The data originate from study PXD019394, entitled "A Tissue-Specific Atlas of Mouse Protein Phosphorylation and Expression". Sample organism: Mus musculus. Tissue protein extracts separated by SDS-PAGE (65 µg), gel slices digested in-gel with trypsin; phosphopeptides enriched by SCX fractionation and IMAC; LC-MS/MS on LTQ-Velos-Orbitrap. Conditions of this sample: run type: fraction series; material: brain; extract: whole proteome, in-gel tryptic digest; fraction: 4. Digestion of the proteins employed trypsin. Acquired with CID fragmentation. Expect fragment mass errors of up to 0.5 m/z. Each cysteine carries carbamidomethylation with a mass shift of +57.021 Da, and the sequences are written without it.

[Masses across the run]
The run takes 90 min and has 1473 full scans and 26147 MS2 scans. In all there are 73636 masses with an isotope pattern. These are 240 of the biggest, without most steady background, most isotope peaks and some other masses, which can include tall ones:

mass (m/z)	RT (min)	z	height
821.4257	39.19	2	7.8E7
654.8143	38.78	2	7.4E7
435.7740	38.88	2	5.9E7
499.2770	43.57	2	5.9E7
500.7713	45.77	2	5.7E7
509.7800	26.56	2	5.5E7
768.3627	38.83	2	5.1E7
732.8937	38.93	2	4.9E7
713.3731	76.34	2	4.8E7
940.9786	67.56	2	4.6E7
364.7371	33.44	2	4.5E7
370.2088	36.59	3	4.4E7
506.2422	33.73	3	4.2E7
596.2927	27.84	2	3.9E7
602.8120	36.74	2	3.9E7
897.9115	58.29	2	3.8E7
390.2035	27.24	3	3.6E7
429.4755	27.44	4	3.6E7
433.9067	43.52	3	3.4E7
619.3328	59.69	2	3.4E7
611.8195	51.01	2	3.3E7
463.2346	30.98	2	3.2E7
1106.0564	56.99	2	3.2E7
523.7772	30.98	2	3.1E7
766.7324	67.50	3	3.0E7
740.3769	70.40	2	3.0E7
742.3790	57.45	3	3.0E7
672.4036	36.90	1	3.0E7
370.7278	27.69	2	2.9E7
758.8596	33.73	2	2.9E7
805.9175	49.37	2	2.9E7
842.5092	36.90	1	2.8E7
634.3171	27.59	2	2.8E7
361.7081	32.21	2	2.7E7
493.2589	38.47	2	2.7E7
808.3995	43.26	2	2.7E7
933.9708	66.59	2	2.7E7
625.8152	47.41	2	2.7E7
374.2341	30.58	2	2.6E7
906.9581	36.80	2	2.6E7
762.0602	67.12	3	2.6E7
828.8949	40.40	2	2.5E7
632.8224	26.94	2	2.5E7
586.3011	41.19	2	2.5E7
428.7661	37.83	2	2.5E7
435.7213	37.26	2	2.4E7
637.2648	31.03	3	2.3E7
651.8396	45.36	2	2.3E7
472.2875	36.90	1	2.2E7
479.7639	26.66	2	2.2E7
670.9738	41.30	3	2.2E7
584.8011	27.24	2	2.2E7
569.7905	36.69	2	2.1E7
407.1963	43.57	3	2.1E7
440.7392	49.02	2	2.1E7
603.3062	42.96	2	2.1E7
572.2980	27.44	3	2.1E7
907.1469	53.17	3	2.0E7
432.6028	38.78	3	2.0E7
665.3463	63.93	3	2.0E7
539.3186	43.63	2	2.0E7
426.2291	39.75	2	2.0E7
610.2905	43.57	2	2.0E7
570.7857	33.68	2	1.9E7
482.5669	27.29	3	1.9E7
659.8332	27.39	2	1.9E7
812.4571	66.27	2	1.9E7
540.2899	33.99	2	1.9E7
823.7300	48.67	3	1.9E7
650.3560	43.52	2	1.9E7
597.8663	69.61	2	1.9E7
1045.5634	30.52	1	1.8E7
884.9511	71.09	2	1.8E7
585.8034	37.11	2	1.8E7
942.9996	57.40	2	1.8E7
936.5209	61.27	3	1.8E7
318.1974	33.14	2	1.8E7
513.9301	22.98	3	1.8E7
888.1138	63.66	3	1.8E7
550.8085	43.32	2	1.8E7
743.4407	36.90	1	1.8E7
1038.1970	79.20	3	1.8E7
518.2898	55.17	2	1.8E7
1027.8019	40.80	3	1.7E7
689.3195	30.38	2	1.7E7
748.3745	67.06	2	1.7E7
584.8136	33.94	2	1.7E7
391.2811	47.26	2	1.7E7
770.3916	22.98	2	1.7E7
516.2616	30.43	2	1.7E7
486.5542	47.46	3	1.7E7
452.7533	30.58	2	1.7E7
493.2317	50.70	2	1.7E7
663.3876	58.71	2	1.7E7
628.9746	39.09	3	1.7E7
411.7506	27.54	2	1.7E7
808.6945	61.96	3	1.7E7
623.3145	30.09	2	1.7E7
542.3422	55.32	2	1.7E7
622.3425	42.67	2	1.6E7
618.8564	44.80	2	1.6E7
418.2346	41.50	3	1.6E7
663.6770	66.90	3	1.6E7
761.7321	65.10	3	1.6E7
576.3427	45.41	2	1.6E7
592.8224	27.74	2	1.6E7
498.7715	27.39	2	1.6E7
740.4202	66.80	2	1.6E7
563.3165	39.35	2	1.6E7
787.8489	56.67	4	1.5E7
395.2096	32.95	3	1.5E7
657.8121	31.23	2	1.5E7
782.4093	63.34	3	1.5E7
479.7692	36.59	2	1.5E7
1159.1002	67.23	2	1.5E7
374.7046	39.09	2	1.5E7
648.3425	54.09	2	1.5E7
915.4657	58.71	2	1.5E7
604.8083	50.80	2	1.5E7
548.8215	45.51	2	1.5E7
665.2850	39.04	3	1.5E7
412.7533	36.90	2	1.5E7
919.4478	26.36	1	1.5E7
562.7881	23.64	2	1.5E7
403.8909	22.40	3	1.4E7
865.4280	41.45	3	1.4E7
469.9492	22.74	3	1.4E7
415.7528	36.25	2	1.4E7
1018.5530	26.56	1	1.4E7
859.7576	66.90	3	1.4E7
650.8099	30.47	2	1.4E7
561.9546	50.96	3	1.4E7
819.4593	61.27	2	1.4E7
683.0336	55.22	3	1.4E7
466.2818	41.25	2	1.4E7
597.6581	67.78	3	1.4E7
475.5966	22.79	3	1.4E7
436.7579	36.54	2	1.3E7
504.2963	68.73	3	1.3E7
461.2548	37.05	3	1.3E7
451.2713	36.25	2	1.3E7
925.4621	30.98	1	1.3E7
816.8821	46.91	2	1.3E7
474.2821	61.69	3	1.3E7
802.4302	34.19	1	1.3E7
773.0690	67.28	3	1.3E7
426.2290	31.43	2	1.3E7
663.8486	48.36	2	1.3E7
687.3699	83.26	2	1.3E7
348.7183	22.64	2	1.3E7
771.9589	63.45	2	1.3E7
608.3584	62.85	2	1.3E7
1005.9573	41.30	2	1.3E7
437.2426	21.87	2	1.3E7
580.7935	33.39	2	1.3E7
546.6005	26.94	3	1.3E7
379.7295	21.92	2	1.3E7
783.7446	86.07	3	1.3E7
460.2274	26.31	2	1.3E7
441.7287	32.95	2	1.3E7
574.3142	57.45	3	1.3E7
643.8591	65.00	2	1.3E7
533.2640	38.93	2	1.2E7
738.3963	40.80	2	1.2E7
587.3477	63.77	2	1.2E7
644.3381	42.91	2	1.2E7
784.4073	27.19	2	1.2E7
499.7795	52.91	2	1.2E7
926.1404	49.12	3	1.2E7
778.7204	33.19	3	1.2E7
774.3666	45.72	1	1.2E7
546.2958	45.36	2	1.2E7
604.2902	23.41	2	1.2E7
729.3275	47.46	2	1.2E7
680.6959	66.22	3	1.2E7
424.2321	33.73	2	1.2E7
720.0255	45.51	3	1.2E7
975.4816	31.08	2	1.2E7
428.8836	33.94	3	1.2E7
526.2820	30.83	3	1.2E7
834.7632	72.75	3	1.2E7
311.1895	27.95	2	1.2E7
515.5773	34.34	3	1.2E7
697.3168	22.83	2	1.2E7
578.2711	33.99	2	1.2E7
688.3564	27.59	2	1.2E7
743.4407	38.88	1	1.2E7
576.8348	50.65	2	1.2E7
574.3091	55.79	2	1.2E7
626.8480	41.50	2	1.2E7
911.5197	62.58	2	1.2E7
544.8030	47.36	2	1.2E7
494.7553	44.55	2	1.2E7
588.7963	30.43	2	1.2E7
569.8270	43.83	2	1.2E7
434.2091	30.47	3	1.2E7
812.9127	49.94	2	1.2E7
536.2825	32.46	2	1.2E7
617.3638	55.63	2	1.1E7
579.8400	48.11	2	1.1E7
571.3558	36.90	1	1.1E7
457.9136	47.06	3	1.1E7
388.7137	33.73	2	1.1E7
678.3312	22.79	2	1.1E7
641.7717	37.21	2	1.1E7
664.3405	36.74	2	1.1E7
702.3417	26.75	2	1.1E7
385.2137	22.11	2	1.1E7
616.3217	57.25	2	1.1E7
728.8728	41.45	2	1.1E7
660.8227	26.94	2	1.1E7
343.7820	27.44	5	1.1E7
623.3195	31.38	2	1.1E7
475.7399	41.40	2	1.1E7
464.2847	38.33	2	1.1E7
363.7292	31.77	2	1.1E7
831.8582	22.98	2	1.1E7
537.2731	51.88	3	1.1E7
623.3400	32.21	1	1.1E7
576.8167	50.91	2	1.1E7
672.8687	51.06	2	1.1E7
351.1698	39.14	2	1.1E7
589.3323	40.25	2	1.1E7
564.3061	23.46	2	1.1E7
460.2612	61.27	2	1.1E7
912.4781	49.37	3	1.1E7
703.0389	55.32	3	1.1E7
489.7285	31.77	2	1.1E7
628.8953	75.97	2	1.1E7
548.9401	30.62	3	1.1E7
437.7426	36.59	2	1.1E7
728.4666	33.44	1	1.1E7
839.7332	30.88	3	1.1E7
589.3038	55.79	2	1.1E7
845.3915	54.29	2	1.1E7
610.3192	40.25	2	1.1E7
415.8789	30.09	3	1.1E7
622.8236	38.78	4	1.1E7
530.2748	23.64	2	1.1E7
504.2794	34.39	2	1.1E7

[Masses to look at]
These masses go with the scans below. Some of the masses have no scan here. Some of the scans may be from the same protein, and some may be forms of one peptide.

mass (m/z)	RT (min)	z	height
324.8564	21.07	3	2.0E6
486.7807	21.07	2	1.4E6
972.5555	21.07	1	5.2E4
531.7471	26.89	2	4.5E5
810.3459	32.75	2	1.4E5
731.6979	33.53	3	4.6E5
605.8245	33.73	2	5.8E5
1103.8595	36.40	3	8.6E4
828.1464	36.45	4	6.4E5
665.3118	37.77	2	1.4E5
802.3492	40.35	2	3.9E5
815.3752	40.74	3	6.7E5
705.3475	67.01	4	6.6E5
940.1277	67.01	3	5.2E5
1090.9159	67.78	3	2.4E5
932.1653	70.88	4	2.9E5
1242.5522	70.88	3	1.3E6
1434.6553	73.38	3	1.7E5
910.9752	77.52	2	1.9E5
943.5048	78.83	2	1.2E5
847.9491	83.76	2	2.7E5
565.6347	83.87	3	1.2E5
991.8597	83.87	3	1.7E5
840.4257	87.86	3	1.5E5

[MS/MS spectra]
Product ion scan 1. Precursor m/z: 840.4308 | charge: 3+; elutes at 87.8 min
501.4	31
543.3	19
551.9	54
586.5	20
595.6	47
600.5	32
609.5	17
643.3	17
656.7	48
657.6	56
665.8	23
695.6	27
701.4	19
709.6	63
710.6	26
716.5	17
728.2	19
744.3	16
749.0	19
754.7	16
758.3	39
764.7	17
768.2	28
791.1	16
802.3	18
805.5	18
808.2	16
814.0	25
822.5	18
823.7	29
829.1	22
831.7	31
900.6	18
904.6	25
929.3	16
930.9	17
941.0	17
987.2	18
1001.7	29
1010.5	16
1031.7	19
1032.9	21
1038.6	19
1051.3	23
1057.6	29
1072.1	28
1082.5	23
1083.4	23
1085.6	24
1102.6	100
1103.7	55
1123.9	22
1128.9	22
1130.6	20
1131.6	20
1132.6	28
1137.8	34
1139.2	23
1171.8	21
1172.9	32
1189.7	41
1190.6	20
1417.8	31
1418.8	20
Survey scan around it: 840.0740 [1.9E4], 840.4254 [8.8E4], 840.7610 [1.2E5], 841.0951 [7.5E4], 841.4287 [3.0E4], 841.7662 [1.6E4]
Best match: NSWLQECVLSLSPTSDLMVIAR (0.90)
Fragment matches:
501.4,b_4
551.9,y_10++
595.6,y_11++
665.8,b_11++
695.6,y_13++
709.6,b_12++
758.3,b_13++ or b_6
900.6,b_16-H2O++ or b_7-H2O
904.6,y_8
1010.5,y_18++
1031.7,b_18++
1085.6,y_10-NH3
1102.6,y_10
1103.7,y_10 M+1
1130.6,b_9
1137.8,b_20++
1189.7,y_11
1190.6,y_11 M+1
1417.8,b_12
1418.8,b_12 M+1

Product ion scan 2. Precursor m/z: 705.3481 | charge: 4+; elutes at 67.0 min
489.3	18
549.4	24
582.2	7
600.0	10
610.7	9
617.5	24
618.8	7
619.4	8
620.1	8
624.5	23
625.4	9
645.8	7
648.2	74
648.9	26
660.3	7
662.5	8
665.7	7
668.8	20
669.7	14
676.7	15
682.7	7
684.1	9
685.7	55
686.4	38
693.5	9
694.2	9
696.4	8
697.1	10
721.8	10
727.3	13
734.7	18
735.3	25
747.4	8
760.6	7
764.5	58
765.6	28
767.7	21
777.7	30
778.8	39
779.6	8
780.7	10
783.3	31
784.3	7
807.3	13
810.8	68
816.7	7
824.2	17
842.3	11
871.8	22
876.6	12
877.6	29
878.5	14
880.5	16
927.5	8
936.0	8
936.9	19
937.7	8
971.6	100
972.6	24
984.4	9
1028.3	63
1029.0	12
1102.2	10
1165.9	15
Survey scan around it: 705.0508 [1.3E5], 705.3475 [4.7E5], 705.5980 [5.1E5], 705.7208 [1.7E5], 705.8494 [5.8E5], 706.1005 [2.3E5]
Best match: HYVGELYSHGADLLGEEAIFQVQDK (0.90)
Fragment matches:
489.3,y_4
617.5,y_5
648.2,b_18+++
665.7,b_12++
685.7,b_19+++
721.8,b_13++
747.4,y_6-NH3
764.5,y_6
765.6,y_6 M+1
777.7,b_21+++
778.8,b_14++
807.3,b_15++ or y_22+++
810.8,b_22+++
871.8,b_16++
877.6,y_7
878.5,y_7 M+1
971.6,b_18++
1028.3,b_19++
1165.9,b_21++

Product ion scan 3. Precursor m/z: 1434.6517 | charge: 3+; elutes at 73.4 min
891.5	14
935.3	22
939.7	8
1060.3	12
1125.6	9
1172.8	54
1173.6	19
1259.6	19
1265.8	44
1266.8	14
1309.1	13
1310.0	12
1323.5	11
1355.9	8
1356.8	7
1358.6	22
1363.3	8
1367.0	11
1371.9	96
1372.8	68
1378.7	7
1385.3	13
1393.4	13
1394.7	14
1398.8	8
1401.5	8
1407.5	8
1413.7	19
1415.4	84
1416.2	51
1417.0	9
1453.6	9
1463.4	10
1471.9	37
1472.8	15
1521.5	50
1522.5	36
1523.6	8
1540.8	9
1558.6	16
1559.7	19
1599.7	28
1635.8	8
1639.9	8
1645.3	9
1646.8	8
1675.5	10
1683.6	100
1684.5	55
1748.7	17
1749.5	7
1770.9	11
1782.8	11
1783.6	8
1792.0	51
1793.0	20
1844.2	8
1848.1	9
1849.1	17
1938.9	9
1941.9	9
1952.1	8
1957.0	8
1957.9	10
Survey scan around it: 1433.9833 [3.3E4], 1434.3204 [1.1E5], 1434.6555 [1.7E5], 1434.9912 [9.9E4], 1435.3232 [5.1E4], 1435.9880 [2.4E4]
Best match: AMCGGELSEPAGVVLSPDWPQ[Deamidated]SYSPGQDCVWGLHVQEEK picked at isotope +1 (0.50) or AMCGGELSEPAGVVLSPDWPQSYSPGQ[Deamidated]DCVWGLHVQEEK picked at isotope +1 (0.30) or AMCGGELSEPAGVVLSPDWPQSYSPGQDCVWGLHVQ[Deamidated]EEK picked at isotope +1 (0.10)
Fragment matches for the leading candidate:
891.5,y_15++
935.3,b_9
939.7,y_8
1125.6,y_9
1172.8,y_20++
1259.6,b_13
1265.8,y_21++
1309.1,b_25++
1323.5,y_22++
1358.6,b_14
1363.3,y_23-H2O++
1371.9,y_23++
1401.5,b_27++
1415.4,y_24++
1453.6,b_15-H2O
1463.4,y_25-H2O++
1471.9,b_15 or y_25++
1521.5,y_26++
1540.8,b_16-H2O
1558.6,b_16
1559.7,b_16 M+1
1599.7,y_28++
1683.6,y_30++
1748.7,y_31++
1770.9,b_18
1792.0,y_32++
1938.9,b_19-H2O
1957.0,b_19
1957.9,b_19 M+1

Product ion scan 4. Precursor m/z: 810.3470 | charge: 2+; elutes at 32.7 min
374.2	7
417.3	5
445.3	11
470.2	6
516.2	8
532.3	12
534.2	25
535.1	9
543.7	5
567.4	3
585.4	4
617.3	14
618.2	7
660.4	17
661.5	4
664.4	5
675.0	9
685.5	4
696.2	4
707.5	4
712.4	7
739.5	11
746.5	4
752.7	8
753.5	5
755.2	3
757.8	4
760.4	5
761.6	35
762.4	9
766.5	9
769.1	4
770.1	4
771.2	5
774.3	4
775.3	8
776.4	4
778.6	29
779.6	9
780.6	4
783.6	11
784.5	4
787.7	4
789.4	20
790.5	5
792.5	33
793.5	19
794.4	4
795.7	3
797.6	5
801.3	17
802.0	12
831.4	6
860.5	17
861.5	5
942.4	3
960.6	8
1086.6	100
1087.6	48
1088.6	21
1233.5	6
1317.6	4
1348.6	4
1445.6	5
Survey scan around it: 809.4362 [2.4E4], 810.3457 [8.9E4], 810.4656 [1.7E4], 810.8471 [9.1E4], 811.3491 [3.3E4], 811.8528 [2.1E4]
Best match: AAEDM[Oxidation]PEAEQDLER (0.99)
Fragment matches:
417.3,y_3
516.2,b_5-H2O
532.3,y_4
534.2,b_5
535.1,b_5 M+1
617.3,y_10++
660.4,y_5
661.5,y_5 M+1
675.0,y_11++
739.5,y_12++
760.4,b_7
789.4,y_6
790.5,y_6 M+1
801.3,parent-H2O++
831.4,b_8
860.5,y_7
861.5,y_7 M+1
942.4,b_9-H2O
960.6,b_9
1086.6,y_9
1087.6,y_9 M+1
1233.5,y_10
1348.6,y_11
1445.6,b_13

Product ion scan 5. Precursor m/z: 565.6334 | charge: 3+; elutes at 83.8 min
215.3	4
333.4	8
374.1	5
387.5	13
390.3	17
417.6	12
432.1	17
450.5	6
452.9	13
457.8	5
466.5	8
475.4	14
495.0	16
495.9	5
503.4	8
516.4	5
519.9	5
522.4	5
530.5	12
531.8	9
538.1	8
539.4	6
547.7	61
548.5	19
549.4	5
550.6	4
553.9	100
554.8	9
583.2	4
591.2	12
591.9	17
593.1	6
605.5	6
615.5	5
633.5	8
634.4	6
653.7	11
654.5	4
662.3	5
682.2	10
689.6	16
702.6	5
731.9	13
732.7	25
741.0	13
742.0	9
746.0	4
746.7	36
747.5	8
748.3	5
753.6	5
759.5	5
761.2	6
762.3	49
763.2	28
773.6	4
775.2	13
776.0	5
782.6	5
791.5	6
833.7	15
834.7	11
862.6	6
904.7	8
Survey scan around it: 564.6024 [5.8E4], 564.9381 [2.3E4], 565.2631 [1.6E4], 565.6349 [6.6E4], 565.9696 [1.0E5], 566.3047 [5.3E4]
Best match: LTSALFSAASGWLGWK (0.99)
Fragment matches:
215.3,b_2
333.4,y_2
387.5,b_8-H2O++
390.3,y_3
417.6,y_7++
432.1,b_9++
452.9,y_8++
475.4,b_10++
495.0,b_11-H2O++
503.4,y_4
615.5,b_6-H2O
633.5,b_6
662.3,y_12++
682.2,b_14++
689.6,y_5
702.6,b_7-H2O
741.0,y_14++
746.7,y_6
747.5,y_6 M+1
773.6,b_8-H2O
775.2,b_15++
833.7,y_7
862.6,b_9
904.7,y_8

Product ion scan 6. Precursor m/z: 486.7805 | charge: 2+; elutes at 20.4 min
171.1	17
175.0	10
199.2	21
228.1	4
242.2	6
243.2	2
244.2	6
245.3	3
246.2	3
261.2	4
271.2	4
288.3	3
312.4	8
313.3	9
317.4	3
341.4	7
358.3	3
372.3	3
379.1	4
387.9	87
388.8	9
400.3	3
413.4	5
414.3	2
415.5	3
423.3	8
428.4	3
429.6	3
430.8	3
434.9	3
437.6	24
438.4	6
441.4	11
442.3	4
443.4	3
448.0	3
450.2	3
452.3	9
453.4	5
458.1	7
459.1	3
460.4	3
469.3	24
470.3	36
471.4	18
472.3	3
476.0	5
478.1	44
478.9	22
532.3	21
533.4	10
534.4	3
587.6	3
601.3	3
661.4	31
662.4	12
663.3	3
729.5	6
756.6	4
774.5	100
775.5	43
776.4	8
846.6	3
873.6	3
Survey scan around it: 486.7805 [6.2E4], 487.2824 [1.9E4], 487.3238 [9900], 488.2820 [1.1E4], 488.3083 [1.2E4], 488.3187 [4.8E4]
Best match: VVIECKPK (0.99)
Fragment matches:
171.1,a_2
199.2,b_2
244.2,y_2
372.3,y_3
387.9,y_6++
423.3,b_4-H2O
437.6,y_7++
441.4,b_4
442.3,b_4 M+1
478.1,parent-H2O++
532.3,y_4
533.4,y_4 M+1
601.3,b_5
661.4,y_5
662.4,y_5 M+1
729.5,b_6
774.5,y_6
775.5,y_6 M+1
873.6,y_7

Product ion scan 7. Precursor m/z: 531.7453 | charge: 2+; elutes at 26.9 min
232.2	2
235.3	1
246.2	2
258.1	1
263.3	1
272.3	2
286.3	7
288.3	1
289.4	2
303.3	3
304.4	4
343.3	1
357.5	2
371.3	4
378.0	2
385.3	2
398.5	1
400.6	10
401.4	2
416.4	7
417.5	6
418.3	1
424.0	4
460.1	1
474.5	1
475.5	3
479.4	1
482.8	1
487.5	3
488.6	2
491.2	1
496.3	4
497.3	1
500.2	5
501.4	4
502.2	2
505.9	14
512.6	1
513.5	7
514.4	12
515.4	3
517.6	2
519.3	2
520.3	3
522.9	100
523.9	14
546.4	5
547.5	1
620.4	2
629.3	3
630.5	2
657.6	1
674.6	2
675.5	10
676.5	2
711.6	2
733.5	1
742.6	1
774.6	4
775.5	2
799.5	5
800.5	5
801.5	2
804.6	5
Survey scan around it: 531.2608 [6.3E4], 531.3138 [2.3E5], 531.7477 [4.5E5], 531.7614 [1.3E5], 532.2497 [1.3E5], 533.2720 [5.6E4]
Best match: QCVEEIER (0.60)
Fragment matches:
272.3,b_2-NH3
286.3,y_2-H2O
304.4,y_2
371.3,b_3-NH3
522.9,parent-H2O++
546.4,y_4
547.5,y_4 M+1
629.3,b_5-NH3
675.5,y_5
676.5,y_5 M+1
774.6,y_6
775.5,y_6 M+1

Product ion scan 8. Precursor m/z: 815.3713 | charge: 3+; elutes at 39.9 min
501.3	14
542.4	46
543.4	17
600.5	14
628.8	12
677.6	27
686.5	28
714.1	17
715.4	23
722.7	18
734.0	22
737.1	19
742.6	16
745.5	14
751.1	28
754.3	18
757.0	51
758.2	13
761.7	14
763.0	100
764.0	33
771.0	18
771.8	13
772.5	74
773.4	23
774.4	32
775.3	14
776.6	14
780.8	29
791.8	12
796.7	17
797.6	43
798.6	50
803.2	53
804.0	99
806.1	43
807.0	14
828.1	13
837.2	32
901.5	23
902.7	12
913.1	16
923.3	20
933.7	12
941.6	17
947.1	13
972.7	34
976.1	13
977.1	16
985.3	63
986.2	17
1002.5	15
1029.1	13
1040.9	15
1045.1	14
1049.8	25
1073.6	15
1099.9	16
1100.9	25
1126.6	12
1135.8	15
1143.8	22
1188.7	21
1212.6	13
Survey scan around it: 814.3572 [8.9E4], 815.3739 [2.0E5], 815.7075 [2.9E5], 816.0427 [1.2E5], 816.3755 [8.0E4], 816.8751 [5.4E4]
Best match: SASTESGFHNHTDTAEGDVLAAAR (0.99)
Fragment matches:
501.3,y_5
600.5,y_6
628.8,b_12++
686.5,b_13++ or b_20+++
714.1,y_14++
715.4,y_7
734.0,y_21+++ or b_22+++
737.1,b_14++
763.0,y_22+++
771.0,y_15++
772.5,y_8
773.4,y_8 M+1
837.2,b_16++
901.5,y_9
902.7,y_9 M+1
913.1,y_17++
923.3,b_18++
941.6,y_18++
972.7,y_10 or b_19++
985.3,y_19++
1029.1,b_20++
1049.8,y_20++
1073.6,y_11
1099.9,b_22++ or y_21++
1135.8,b_23++
1143.8,y_22++
1188.7,y_12

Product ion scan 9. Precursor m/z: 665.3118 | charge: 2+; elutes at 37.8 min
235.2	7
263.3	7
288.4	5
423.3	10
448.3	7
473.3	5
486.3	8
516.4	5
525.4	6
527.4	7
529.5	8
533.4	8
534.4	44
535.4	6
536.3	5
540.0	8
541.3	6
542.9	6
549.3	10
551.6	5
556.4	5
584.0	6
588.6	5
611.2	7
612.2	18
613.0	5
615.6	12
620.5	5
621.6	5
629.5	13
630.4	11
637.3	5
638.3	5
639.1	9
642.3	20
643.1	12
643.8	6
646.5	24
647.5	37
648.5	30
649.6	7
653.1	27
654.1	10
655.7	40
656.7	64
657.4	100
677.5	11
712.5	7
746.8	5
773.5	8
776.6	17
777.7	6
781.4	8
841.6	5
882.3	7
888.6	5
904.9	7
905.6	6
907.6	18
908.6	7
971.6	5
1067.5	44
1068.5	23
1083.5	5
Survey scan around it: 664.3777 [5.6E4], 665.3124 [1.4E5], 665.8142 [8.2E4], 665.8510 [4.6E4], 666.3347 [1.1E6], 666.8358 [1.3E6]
Best match: YVCMVQTSVDK (0.99)
Fragment matches:
235.2,a_2
263.3,b_2
423.3,b_3
448.3,y_4
534.4,y_9++
549.3,y_5
656.7,parent-H2O++
677.5,y_6
776.6,y_7
777.7,y_7 M+1
781.4,b_6
882.3,b_7
907.6,y_8
908.6,y_8 M+1
1067.5,y_9

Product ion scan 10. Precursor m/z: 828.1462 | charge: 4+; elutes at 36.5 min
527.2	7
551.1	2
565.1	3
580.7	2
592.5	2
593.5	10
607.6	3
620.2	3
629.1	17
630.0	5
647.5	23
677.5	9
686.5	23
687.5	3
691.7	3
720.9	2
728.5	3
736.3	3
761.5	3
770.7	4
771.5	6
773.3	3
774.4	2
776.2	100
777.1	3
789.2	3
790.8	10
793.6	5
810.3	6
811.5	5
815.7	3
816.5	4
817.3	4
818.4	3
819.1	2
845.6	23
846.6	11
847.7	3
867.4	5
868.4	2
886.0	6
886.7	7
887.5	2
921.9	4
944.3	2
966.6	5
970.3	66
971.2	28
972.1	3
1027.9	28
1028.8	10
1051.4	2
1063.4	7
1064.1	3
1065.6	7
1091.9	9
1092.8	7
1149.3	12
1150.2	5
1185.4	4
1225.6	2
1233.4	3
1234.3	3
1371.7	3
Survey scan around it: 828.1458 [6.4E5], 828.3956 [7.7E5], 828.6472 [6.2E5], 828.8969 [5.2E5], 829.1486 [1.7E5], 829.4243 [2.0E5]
Best match: ASAPRPPPAPADGADPAPVEESEARPDGEGSPSK (0.90)
Fragment matches:
593.5,b_13++
629.1,b_14++
677.5,b_7
686.5,b_15++
776.2,y_8
777.1,y_8 M+1
845.6,b_9
846.6,b_9 M+1
886.0,y_17++
970.3,y_19++
1027.9,y_20++ or y_31+++
1091.9,y_22++
1149.3,y_23++
1233.4,y_25++
1371.7,b_15

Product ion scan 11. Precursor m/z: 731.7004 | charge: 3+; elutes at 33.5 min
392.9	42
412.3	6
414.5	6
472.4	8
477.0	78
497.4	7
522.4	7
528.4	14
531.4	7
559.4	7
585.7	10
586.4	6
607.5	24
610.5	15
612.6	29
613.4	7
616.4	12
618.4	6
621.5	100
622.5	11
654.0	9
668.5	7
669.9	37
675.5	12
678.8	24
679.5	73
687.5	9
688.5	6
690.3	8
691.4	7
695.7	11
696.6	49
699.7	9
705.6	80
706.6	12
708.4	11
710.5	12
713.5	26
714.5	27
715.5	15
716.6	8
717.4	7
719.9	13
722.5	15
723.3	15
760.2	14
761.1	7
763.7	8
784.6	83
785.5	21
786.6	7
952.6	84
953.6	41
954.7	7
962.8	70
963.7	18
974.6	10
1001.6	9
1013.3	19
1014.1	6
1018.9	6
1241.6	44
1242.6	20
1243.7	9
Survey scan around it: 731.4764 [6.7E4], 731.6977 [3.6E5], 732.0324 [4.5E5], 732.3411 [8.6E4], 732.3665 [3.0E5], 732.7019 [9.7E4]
Best match: APTPGGGHPDSPGLPAPAGQQQR (0.99)
Fragment matches:
392.9,y_7++
477.0,y_9++
559.4,y_4
610.5,y_12++
612.6,b_14-H2O++
616.4,y_5
621.5,b_14++
654.0,y_13++
669.9,b_15++
675.5,b_8
687.5,y_6
696.6,b_16-H2O++
705.6,b_16++
708.4,y_22+++
760.2,y_15++
784.6,y_7
785.5,y_7 M+1
952.6,y_9
953.6,y_9 M+1
962.8,y_20++
974.6,b_11
1013.3,y_21++
1241.6,b_14
1242.6,b_14 M+1

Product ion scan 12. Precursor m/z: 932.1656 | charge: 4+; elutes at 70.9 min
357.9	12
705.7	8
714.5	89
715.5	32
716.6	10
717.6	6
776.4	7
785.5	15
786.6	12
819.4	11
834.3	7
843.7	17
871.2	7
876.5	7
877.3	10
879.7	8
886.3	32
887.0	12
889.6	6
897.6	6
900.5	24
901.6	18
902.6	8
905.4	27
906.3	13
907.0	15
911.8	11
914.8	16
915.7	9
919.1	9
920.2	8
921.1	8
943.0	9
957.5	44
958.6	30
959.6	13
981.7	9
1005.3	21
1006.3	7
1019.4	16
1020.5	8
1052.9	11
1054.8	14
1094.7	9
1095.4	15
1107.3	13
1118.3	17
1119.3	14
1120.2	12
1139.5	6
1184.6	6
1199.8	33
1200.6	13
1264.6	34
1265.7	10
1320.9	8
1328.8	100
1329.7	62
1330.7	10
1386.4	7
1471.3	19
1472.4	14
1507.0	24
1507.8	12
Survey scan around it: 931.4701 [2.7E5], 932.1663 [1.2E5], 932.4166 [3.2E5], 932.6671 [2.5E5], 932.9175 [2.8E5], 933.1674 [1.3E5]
Best match: AEDEPYAEPYADYGGLQEHVYEEIGDAPELEAR (0.90)
Fragment matches:
357.9,y_6++
714.5,y_6
715.5,y_6 M+1
776.4,b_7
785.5,y_7
900.5,y_8
905.4,b_8
906.3,b_8 M+1
957.5,y_9
958.6,y_9 M+1
1094.7,y_29+++
1118.3,b_20++
1199.8,b_21++
1328.8,b_23++ or y_12
1471.3,b_26++
1507.0,b_27++

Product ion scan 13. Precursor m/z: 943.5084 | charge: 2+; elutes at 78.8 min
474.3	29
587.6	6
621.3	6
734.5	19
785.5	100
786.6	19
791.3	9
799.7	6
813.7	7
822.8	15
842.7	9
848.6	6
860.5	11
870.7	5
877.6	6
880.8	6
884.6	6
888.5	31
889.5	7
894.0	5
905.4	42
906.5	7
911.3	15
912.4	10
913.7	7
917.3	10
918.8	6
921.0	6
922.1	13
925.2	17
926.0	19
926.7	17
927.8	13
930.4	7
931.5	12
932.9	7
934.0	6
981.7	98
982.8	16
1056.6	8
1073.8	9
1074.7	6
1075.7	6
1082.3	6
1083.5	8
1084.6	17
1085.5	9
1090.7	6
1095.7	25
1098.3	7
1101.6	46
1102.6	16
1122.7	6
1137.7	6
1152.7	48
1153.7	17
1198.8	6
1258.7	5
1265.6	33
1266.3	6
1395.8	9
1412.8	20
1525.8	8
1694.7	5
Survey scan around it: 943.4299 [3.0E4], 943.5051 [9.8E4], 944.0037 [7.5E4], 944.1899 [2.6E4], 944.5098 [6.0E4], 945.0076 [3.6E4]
Best match: LECFALGNPVPTILWR (0.99)
Fragment matches:
474.3,y_3
621.3,b_5
734.5,b_6
785.5,y_6
786.6,y_6 M+1
791.3,b_7
822.8,y_14++
884.6,y_7
888.5,b_8-NH3
889.5,b_8-NH3 M+1
905.4,b_8
906.5,b_8 M+1
981.7,y_8
982.8,y_8 M+1
1083.5,b_10-H2O
1084.6,b_10-NH3
1085.5,b_10-NH3 M+1
1095.7,y_9
1101.6,b_10
1102.6,b_10 M+1
1152.7,y_10
1153.7,y_10 M+1
1265.6,y_11
1395.8,b_13-NH3
1412.8,b_13
1525.8,b_14

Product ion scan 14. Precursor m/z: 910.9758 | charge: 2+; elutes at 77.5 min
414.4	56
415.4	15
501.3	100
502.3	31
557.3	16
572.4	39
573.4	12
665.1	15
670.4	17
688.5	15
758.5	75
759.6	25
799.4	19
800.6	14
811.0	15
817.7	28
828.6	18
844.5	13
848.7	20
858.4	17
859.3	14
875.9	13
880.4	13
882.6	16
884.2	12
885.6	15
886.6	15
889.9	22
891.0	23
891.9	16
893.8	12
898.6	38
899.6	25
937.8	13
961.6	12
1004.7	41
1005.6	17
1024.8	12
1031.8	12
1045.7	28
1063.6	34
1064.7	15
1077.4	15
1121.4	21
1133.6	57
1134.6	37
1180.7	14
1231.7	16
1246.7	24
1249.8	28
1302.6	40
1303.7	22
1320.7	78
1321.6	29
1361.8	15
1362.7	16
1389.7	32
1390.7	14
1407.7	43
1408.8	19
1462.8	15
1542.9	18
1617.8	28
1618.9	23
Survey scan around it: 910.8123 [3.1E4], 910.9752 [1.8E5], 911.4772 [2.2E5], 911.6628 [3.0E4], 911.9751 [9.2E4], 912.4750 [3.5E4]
Best match: SLSATDIEVFWASPIGK (0.99)
Fragment matches:
414.4,y_4
415.4,y_4 M+1
501.3,y_5
502.3,y_5 M+1
557.3,b_6-H2O
572.4,y_6
573.4,y_6 M+1
670.4,b_7-H2O
688.5,b_7
758.5,y_7
759.6,y_7 M+1
799.4,b_8-H2O
811.0,y_15++
898.6,b_9-H2O
899.6,b_9-H2O M+1
1004.7,y_9
1005.6,y_9 M+1
1045.7,b_10-H2O
1063.6,b_10
1064.7,b_10 M+1
1133.6,y_10
1134.6,y_10 M+1
1231.7,b_11-H2O
1246.7,y_11
1249.8,b_11
1302.6,b_12-H2O
1303.7,b_12-H2O M+1
1320.7,b_12
1321.6,b_12 M+1
1361.8,y_12
1362.7,y_12 M+1
1389.7,b_13-H2O
1390.7,b_13-H2O M+1
1407.7,b_13
1408.8,b_13 M+1
1462.8,y_13
1617.8,b_15
1618.9,b_15 M+1

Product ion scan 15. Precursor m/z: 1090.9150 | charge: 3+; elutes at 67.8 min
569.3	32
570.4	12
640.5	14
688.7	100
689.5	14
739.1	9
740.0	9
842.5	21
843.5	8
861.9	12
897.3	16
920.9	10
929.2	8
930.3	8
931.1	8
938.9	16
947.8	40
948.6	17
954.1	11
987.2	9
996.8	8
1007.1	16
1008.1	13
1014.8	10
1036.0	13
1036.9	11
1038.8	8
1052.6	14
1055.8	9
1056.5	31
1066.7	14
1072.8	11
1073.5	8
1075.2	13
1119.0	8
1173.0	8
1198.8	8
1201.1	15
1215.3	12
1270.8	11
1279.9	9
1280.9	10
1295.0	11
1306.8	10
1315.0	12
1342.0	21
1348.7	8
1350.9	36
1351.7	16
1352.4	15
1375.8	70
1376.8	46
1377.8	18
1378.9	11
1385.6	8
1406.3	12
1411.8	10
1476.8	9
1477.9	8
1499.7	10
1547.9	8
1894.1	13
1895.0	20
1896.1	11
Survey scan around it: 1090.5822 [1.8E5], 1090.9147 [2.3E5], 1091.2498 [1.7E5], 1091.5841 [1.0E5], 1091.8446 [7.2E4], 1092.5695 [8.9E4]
Best match: KGPEIGFLPGSDPDPTLATPPAGQTLAAPSLPR picked at isotope +2 (0.90)
Fragment matches:
569.3,y_5
570.4,y_5 M+1
640.5,y_6
688.7,y_14++
739.1,y_15++
842.5,b_8
843.5,b_8 M+1
861.9,b_17++
897.3,b_18++
930.3,y_19++
947.8,b_19++
987.2,b_20-H2O++
996.8,b_10
1066.7,b_11-NH3
1173.0,b_24++
1198.8,b_12
1270.8,y_26++ or b_26-H2O++
1279.9,b_26++
1342.0,b_28-H2O++
1350.9,b_28++
1375.8,y_14
1376.8,y_14 M+1
1476.8,y_15
1477.9,y_15 M+1
1499.7,b_31++
1894.1,b_19

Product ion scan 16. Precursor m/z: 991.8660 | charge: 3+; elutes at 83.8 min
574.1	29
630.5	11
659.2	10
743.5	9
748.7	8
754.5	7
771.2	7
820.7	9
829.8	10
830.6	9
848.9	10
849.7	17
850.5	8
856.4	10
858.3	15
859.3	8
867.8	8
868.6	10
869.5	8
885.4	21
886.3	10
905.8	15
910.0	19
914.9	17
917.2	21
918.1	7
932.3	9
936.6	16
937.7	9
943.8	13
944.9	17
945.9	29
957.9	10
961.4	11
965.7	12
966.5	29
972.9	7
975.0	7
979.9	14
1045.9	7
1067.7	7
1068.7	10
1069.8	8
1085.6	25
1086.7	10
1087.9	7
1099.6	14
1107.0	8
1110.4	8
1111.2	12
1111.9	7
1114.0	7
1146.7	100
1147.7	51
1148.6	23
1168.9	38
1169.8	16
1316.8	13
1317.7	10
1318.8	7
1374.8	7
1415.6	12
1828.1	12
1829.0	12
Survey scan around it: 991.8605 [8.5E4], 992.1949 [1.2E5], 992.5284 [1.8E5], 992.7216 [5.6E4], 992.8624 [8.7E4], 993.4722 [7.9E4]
Best match: LNIGDQIMSIN[Deamidated]GTSLVGLPLSTCQSIIK (0.75)
Fragment matches:
574.1,y_10++
630.5,y_11++
659.2,y_12++
754.5,b_7
820.7,b_16-H2O++
829.8,b_16++
858.3,b_17++
885.4,b_8
886.3,b_8 M+1
914.9,b_18++
936.6,y_8
937.7,y_8 M+1
944.9,y_18++
1067.7,b_10-H2O
1068.7,b_10-NH3
1069.8,b_10-NH3 M+1
1085.6,b_10
1086.7,b_10 M+1
1114.0,b_22++
1146.7,y_10
1147.7,y_10 M+1
1316.8,y_12
1317.7,y_12 M+1
1828.1,b_18
1829.0,b_18 M+1

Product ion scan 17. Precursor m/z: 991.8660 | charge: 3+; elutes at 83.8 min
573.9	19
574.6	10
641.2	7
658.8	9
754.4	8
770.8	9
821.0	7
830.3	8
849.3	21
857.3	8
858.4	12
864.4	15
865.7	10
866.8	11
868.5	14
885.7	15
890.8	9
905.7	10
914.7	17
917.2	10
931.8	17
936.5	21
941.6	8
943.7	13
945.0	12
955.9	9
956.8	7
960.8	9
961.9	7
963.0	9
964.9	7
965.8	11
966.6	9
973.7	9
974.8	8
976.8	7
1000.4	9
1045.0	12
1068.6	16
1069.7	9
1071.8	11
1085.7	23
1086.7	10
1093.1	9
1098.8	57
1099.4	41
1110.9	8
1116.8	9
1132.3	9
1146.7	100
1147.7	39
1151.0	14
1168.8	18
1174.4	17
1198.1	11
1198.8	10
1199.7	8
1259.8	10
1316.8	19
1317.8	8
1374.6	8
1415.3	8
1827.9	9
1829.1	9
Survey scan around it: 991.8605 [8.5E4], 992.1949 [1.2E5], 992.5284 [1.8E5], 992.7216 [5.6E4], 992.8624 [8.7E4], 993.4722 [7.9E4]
Best match: LNIGDQIMSIN[Deamidated]GTSLVGLPLSTCQSIIK (0.55)
Fragment matches:
573.9,y_10++
754.4,b_7
868.5,b_8-NH3
905.7,b_18-H2O++
914.7,b_18++
936.5,y_8
963.0,b_19++
1045.0,y_20++
1068.6,b_10-NH3
1069.7,b_10-NH3 M+1
1085.7,b_10
1086.7,b_10 M+1
1110.9,y_21++
1146.7,y_10
1147.7,y_10 M+1
1259.8,y_11
1316.8,y_12
1317.8,y_12 M+1
1827.9,b_18
1829.1,b_18 M+1

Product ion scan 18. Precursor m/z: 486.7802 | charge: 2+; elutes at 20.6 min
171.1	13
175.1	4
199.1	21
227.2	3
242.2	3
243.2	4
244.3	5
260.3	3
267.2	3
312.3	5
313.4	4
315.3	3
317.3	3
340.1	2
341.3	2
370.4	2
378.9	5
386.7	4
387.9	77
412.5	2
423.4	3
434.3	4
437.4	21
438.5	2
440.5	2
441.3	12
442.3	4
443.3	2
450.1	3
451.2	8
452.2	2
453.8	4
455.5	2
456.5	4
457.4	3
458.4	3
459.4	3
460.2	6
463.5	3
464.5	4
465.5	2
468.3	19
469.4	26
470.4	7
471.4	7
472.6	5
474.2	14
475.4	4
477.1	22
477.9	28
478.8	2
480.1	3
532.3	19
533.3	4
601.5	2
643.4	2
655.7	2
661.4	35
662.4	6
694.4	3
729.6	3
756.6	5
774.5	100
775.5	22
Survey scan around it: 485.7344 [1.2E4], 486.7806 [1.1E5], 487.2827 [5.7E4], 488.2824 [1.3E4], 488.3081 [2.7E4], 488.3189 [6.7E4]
Same precursor as scan 6 and at about the same time. The peaks in common include that scan's b_2, b_4, y_2, y_4, y_5, y_6, y_6++ and y_7++.
Best match: VVIECKPK (0.99)
Fragment matches:
171.1,a_2
199.1,b_2
227.2,y_2-NH3
244.3,y_2
312.3,b_3
387.9,y_6++
423.4,b_4-H2O
437.4,y_7++
441.3,b_4
442.3,b_4 M+1
477.9,parent-H2O++
532.3,y_4
533.3,y_4 M+1
643.4,y_5-H2O
661.4,y_5
662.4,y_5 M+1
774.5,y_6
775.5,y_6 M+1

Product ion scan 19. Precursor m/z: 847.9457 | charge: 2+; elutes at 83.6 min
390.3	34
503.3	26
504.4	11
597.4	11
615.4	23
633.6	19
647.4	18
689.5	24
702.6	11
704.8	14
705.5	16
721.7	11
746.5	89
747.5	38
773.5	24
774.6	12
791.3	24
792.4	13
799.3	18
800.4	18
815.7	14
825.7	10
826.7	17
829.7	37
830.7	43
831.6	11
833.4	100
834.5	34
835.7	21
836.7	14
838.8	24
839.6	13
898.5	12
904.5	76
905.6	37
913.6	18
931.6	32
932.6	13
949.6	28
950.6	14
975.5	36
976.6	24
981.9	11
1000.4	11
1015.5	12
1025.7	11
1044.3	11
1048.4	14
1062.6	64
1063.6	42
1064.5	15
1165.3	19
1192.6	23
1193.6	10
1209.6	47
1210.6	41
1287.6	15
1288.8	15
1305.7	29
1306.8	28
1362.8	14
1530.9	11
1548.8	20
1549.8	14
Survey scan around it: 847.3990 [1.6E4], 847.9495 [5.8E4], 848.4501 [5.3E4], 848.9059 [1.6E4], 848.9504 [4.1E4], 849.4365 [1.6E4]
The same neutral mass as scan 5, in a different charge state and at about the same time. Recurring here: scan 5's y_3, y_4, y_5, y_6, y_7 and y_8.
Best match: LTSALFSAASGWLGWK (0.99)
Fragment matches:
390.3,y_3
503.3,y_4
504.4,y_4 M+1
615.4,b_6-H2O
689.5,y_5
746.5,y_6
747.5,y_6 M+1
773.5,b_8-H2O
774.6,b_8-H2O M+1
791.3,b_8
792.4,b_8 M+1
833.4,y_7
834.5,y_7 M+1
904.5,y_8
905.6,y_8 M+1
949.6,b_10
950.6,b_10 M+1
975.5,y_9
976.6,y_9 M+1
1062.6,y_10
1063.6,y_10 M+1
1192.6,b_12
1193.6,b_12 M+1
1209.6,y_11
1210.6,y_11 M+1
1287.6,b_13-H2O
1305.7,b_13
1306.8,b_13 M+1
1362.8,b_14
1548.8,b_15
1549.8,b_15 M+1

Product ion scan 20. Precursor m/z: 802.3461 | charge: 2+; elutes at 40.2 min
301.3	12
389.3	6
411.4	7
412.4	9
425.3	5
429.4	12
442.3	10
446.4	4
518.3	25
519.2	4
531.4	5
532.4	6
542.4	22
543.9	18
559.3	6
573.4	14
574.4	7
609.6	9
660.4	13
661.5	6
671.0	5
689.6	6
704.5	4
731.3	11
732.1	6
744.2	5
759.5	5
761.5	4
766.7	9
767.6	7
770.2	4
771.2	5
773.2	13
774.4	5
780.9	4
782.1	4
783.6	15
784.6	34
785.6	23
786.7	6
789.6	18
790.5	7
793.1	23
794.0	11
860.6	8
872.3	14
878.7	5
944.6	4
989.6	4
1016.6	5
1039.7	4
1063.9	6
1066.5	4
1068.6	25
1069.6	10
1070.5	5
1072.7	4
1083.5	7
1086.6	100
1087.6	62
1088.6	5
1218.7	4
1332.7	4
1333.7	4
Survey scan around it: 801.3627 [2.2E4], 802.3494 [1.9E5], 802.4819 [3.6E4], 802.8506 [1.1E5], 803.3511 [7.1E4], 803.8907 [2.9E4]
Relative to scan 4, the neutral mass is about 16.00 Da lighter. Recurring here: scan 4's y_4, y_5, y_6, y_7 and y_9. Shifted by that mass, divided by the ion's charge: that scan's b_5 to 518.3, b_9 to 944.6, y_10++ to 609.6, y_11 to 1332.7, y_12++ to 731.3.
Best match: AAEDMPEAEQDLER (0.99)
Fragment matches:
518.3,b_5
519.2,b_5 M+1
532.4,y_4
543.9,y_9++
609.6,y_10++
660.4,y_5
661.5,y_5 M+1
731.3,y_12++
789.6,y_6
790.5,y_6 M+1
860.6,y_7
944.6,b_9
989.6,y_8
1068.6,y_9-H2O
1086.6,y_9
1087.6,y_9 M+1
1332.7,y_11

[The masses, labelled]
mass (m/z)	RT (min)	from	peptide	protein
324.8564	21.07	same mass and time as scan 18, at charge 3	VVIECKPK	Cntn4
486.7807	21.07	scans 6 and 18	VVIECKPK	Cntn4
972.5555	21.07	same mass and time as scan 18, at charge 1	VVIECKPK	Cntn4
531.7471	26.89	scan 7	QCVEEIER (uncertain)	Bcr, if the peptide is right
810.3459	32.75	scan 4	AAEDM[Oxidation]PEAEQDLER	Apba1
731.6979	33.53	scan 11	APTPGGGHPDSPGLPAPAGQQQR	Apba1
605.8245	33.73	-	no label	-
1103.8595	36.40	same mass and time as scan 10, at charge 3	ASAPRPPPAPADGADPAPVEESEARPDGEGSPSK	Bcr
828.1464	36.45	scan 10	ASAPRPPPAPADGADPAPVEESEARPDGEGSPSK	Bcr
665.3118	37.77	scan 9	YVCMVQTSVDK	Cntn4
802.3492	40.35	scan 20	AAEDMPEAEQDLER	Apba1
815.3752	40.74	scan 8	SASTESGFHNHTDTAEGDVLAAAR	Apba1
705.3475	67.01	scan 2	HYVGELYSHGADLLGEEAIFQVQDK	Rab3gap2
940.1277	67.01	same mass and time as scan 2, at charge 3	HYVGELYSHGADLLGEEAIFQVQDK	Rab3gap2
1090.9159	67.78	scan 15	KGPEIGFLPGSDPDPTLATPPAGQTLAAPSLPR picked at isotope +2	Sez6l2
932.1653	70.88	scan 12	AEDEPYAEPYADYGGLQEHVYEEIGDAPELEAR	Apba1
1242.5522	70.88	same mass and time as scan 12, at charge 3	AEDEPYAEPYADYGGLQEHVYEEIGDAPELEAR	Apba1
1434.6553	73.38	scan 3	AMCGGELSEPAGVVLSPDWPQ[Deamidated]SYSPGQDCVWGLHVQEEK picked at isotope +1 (uncertain)	Sez6l2
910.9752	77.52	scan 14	SLSATDIEVFWASPIGK	Cntn4
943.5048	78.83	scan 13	LECFALGNPVPTILWR	Cntn4
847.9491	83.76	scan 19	LTSALFSAASGWLGWK	Rab3gap2
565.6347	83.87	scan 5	LTSALFSAASGWLGWK	Rab3gap2
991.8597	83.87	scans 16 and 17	LNIGDQIMSIN[Deamidated]GTSLVGLPLSTCQSIIK (uncertain)	Apba1, if the peptide is right
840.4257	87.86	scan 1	NSWLQECVLSLSPTSDLMVIAR	Rab3gap2

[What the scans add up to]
- Scans 1, 2, 5 and 19: 3 peptides of Rab3 GTPase-activating protein non-catalytic subunit (Rab3gap2, Q8BMG7). These scans cover residues 71-92, 336-351 and 1248-1272 of its 1366 residues.
- Scans 3 and 15: 2 peptides of Seizure 6-like protein 2 (Sez6l2, Q4V9Z5). These scans cover residues 62-94 and 525-563 of its 910 residues.
- Scans 4, 8, 11, 12 and 20: 4 peptides of Amyloid-beta A4 precursor protein-binding family A member 1 (Apba1, B2RUJ5). These scans cover residues 82-105, 182-214 and 293-329 of its 842 residues. Scans 16 and 17 may belong here too.
- Scans 6, 9, 13, 14 and 18: 4 peptides of Contactin-4 (Cntn4, Q69Z26). These scans cover residues 245-260, 425-432, 574-584 and 812-828 of its 1026 residues.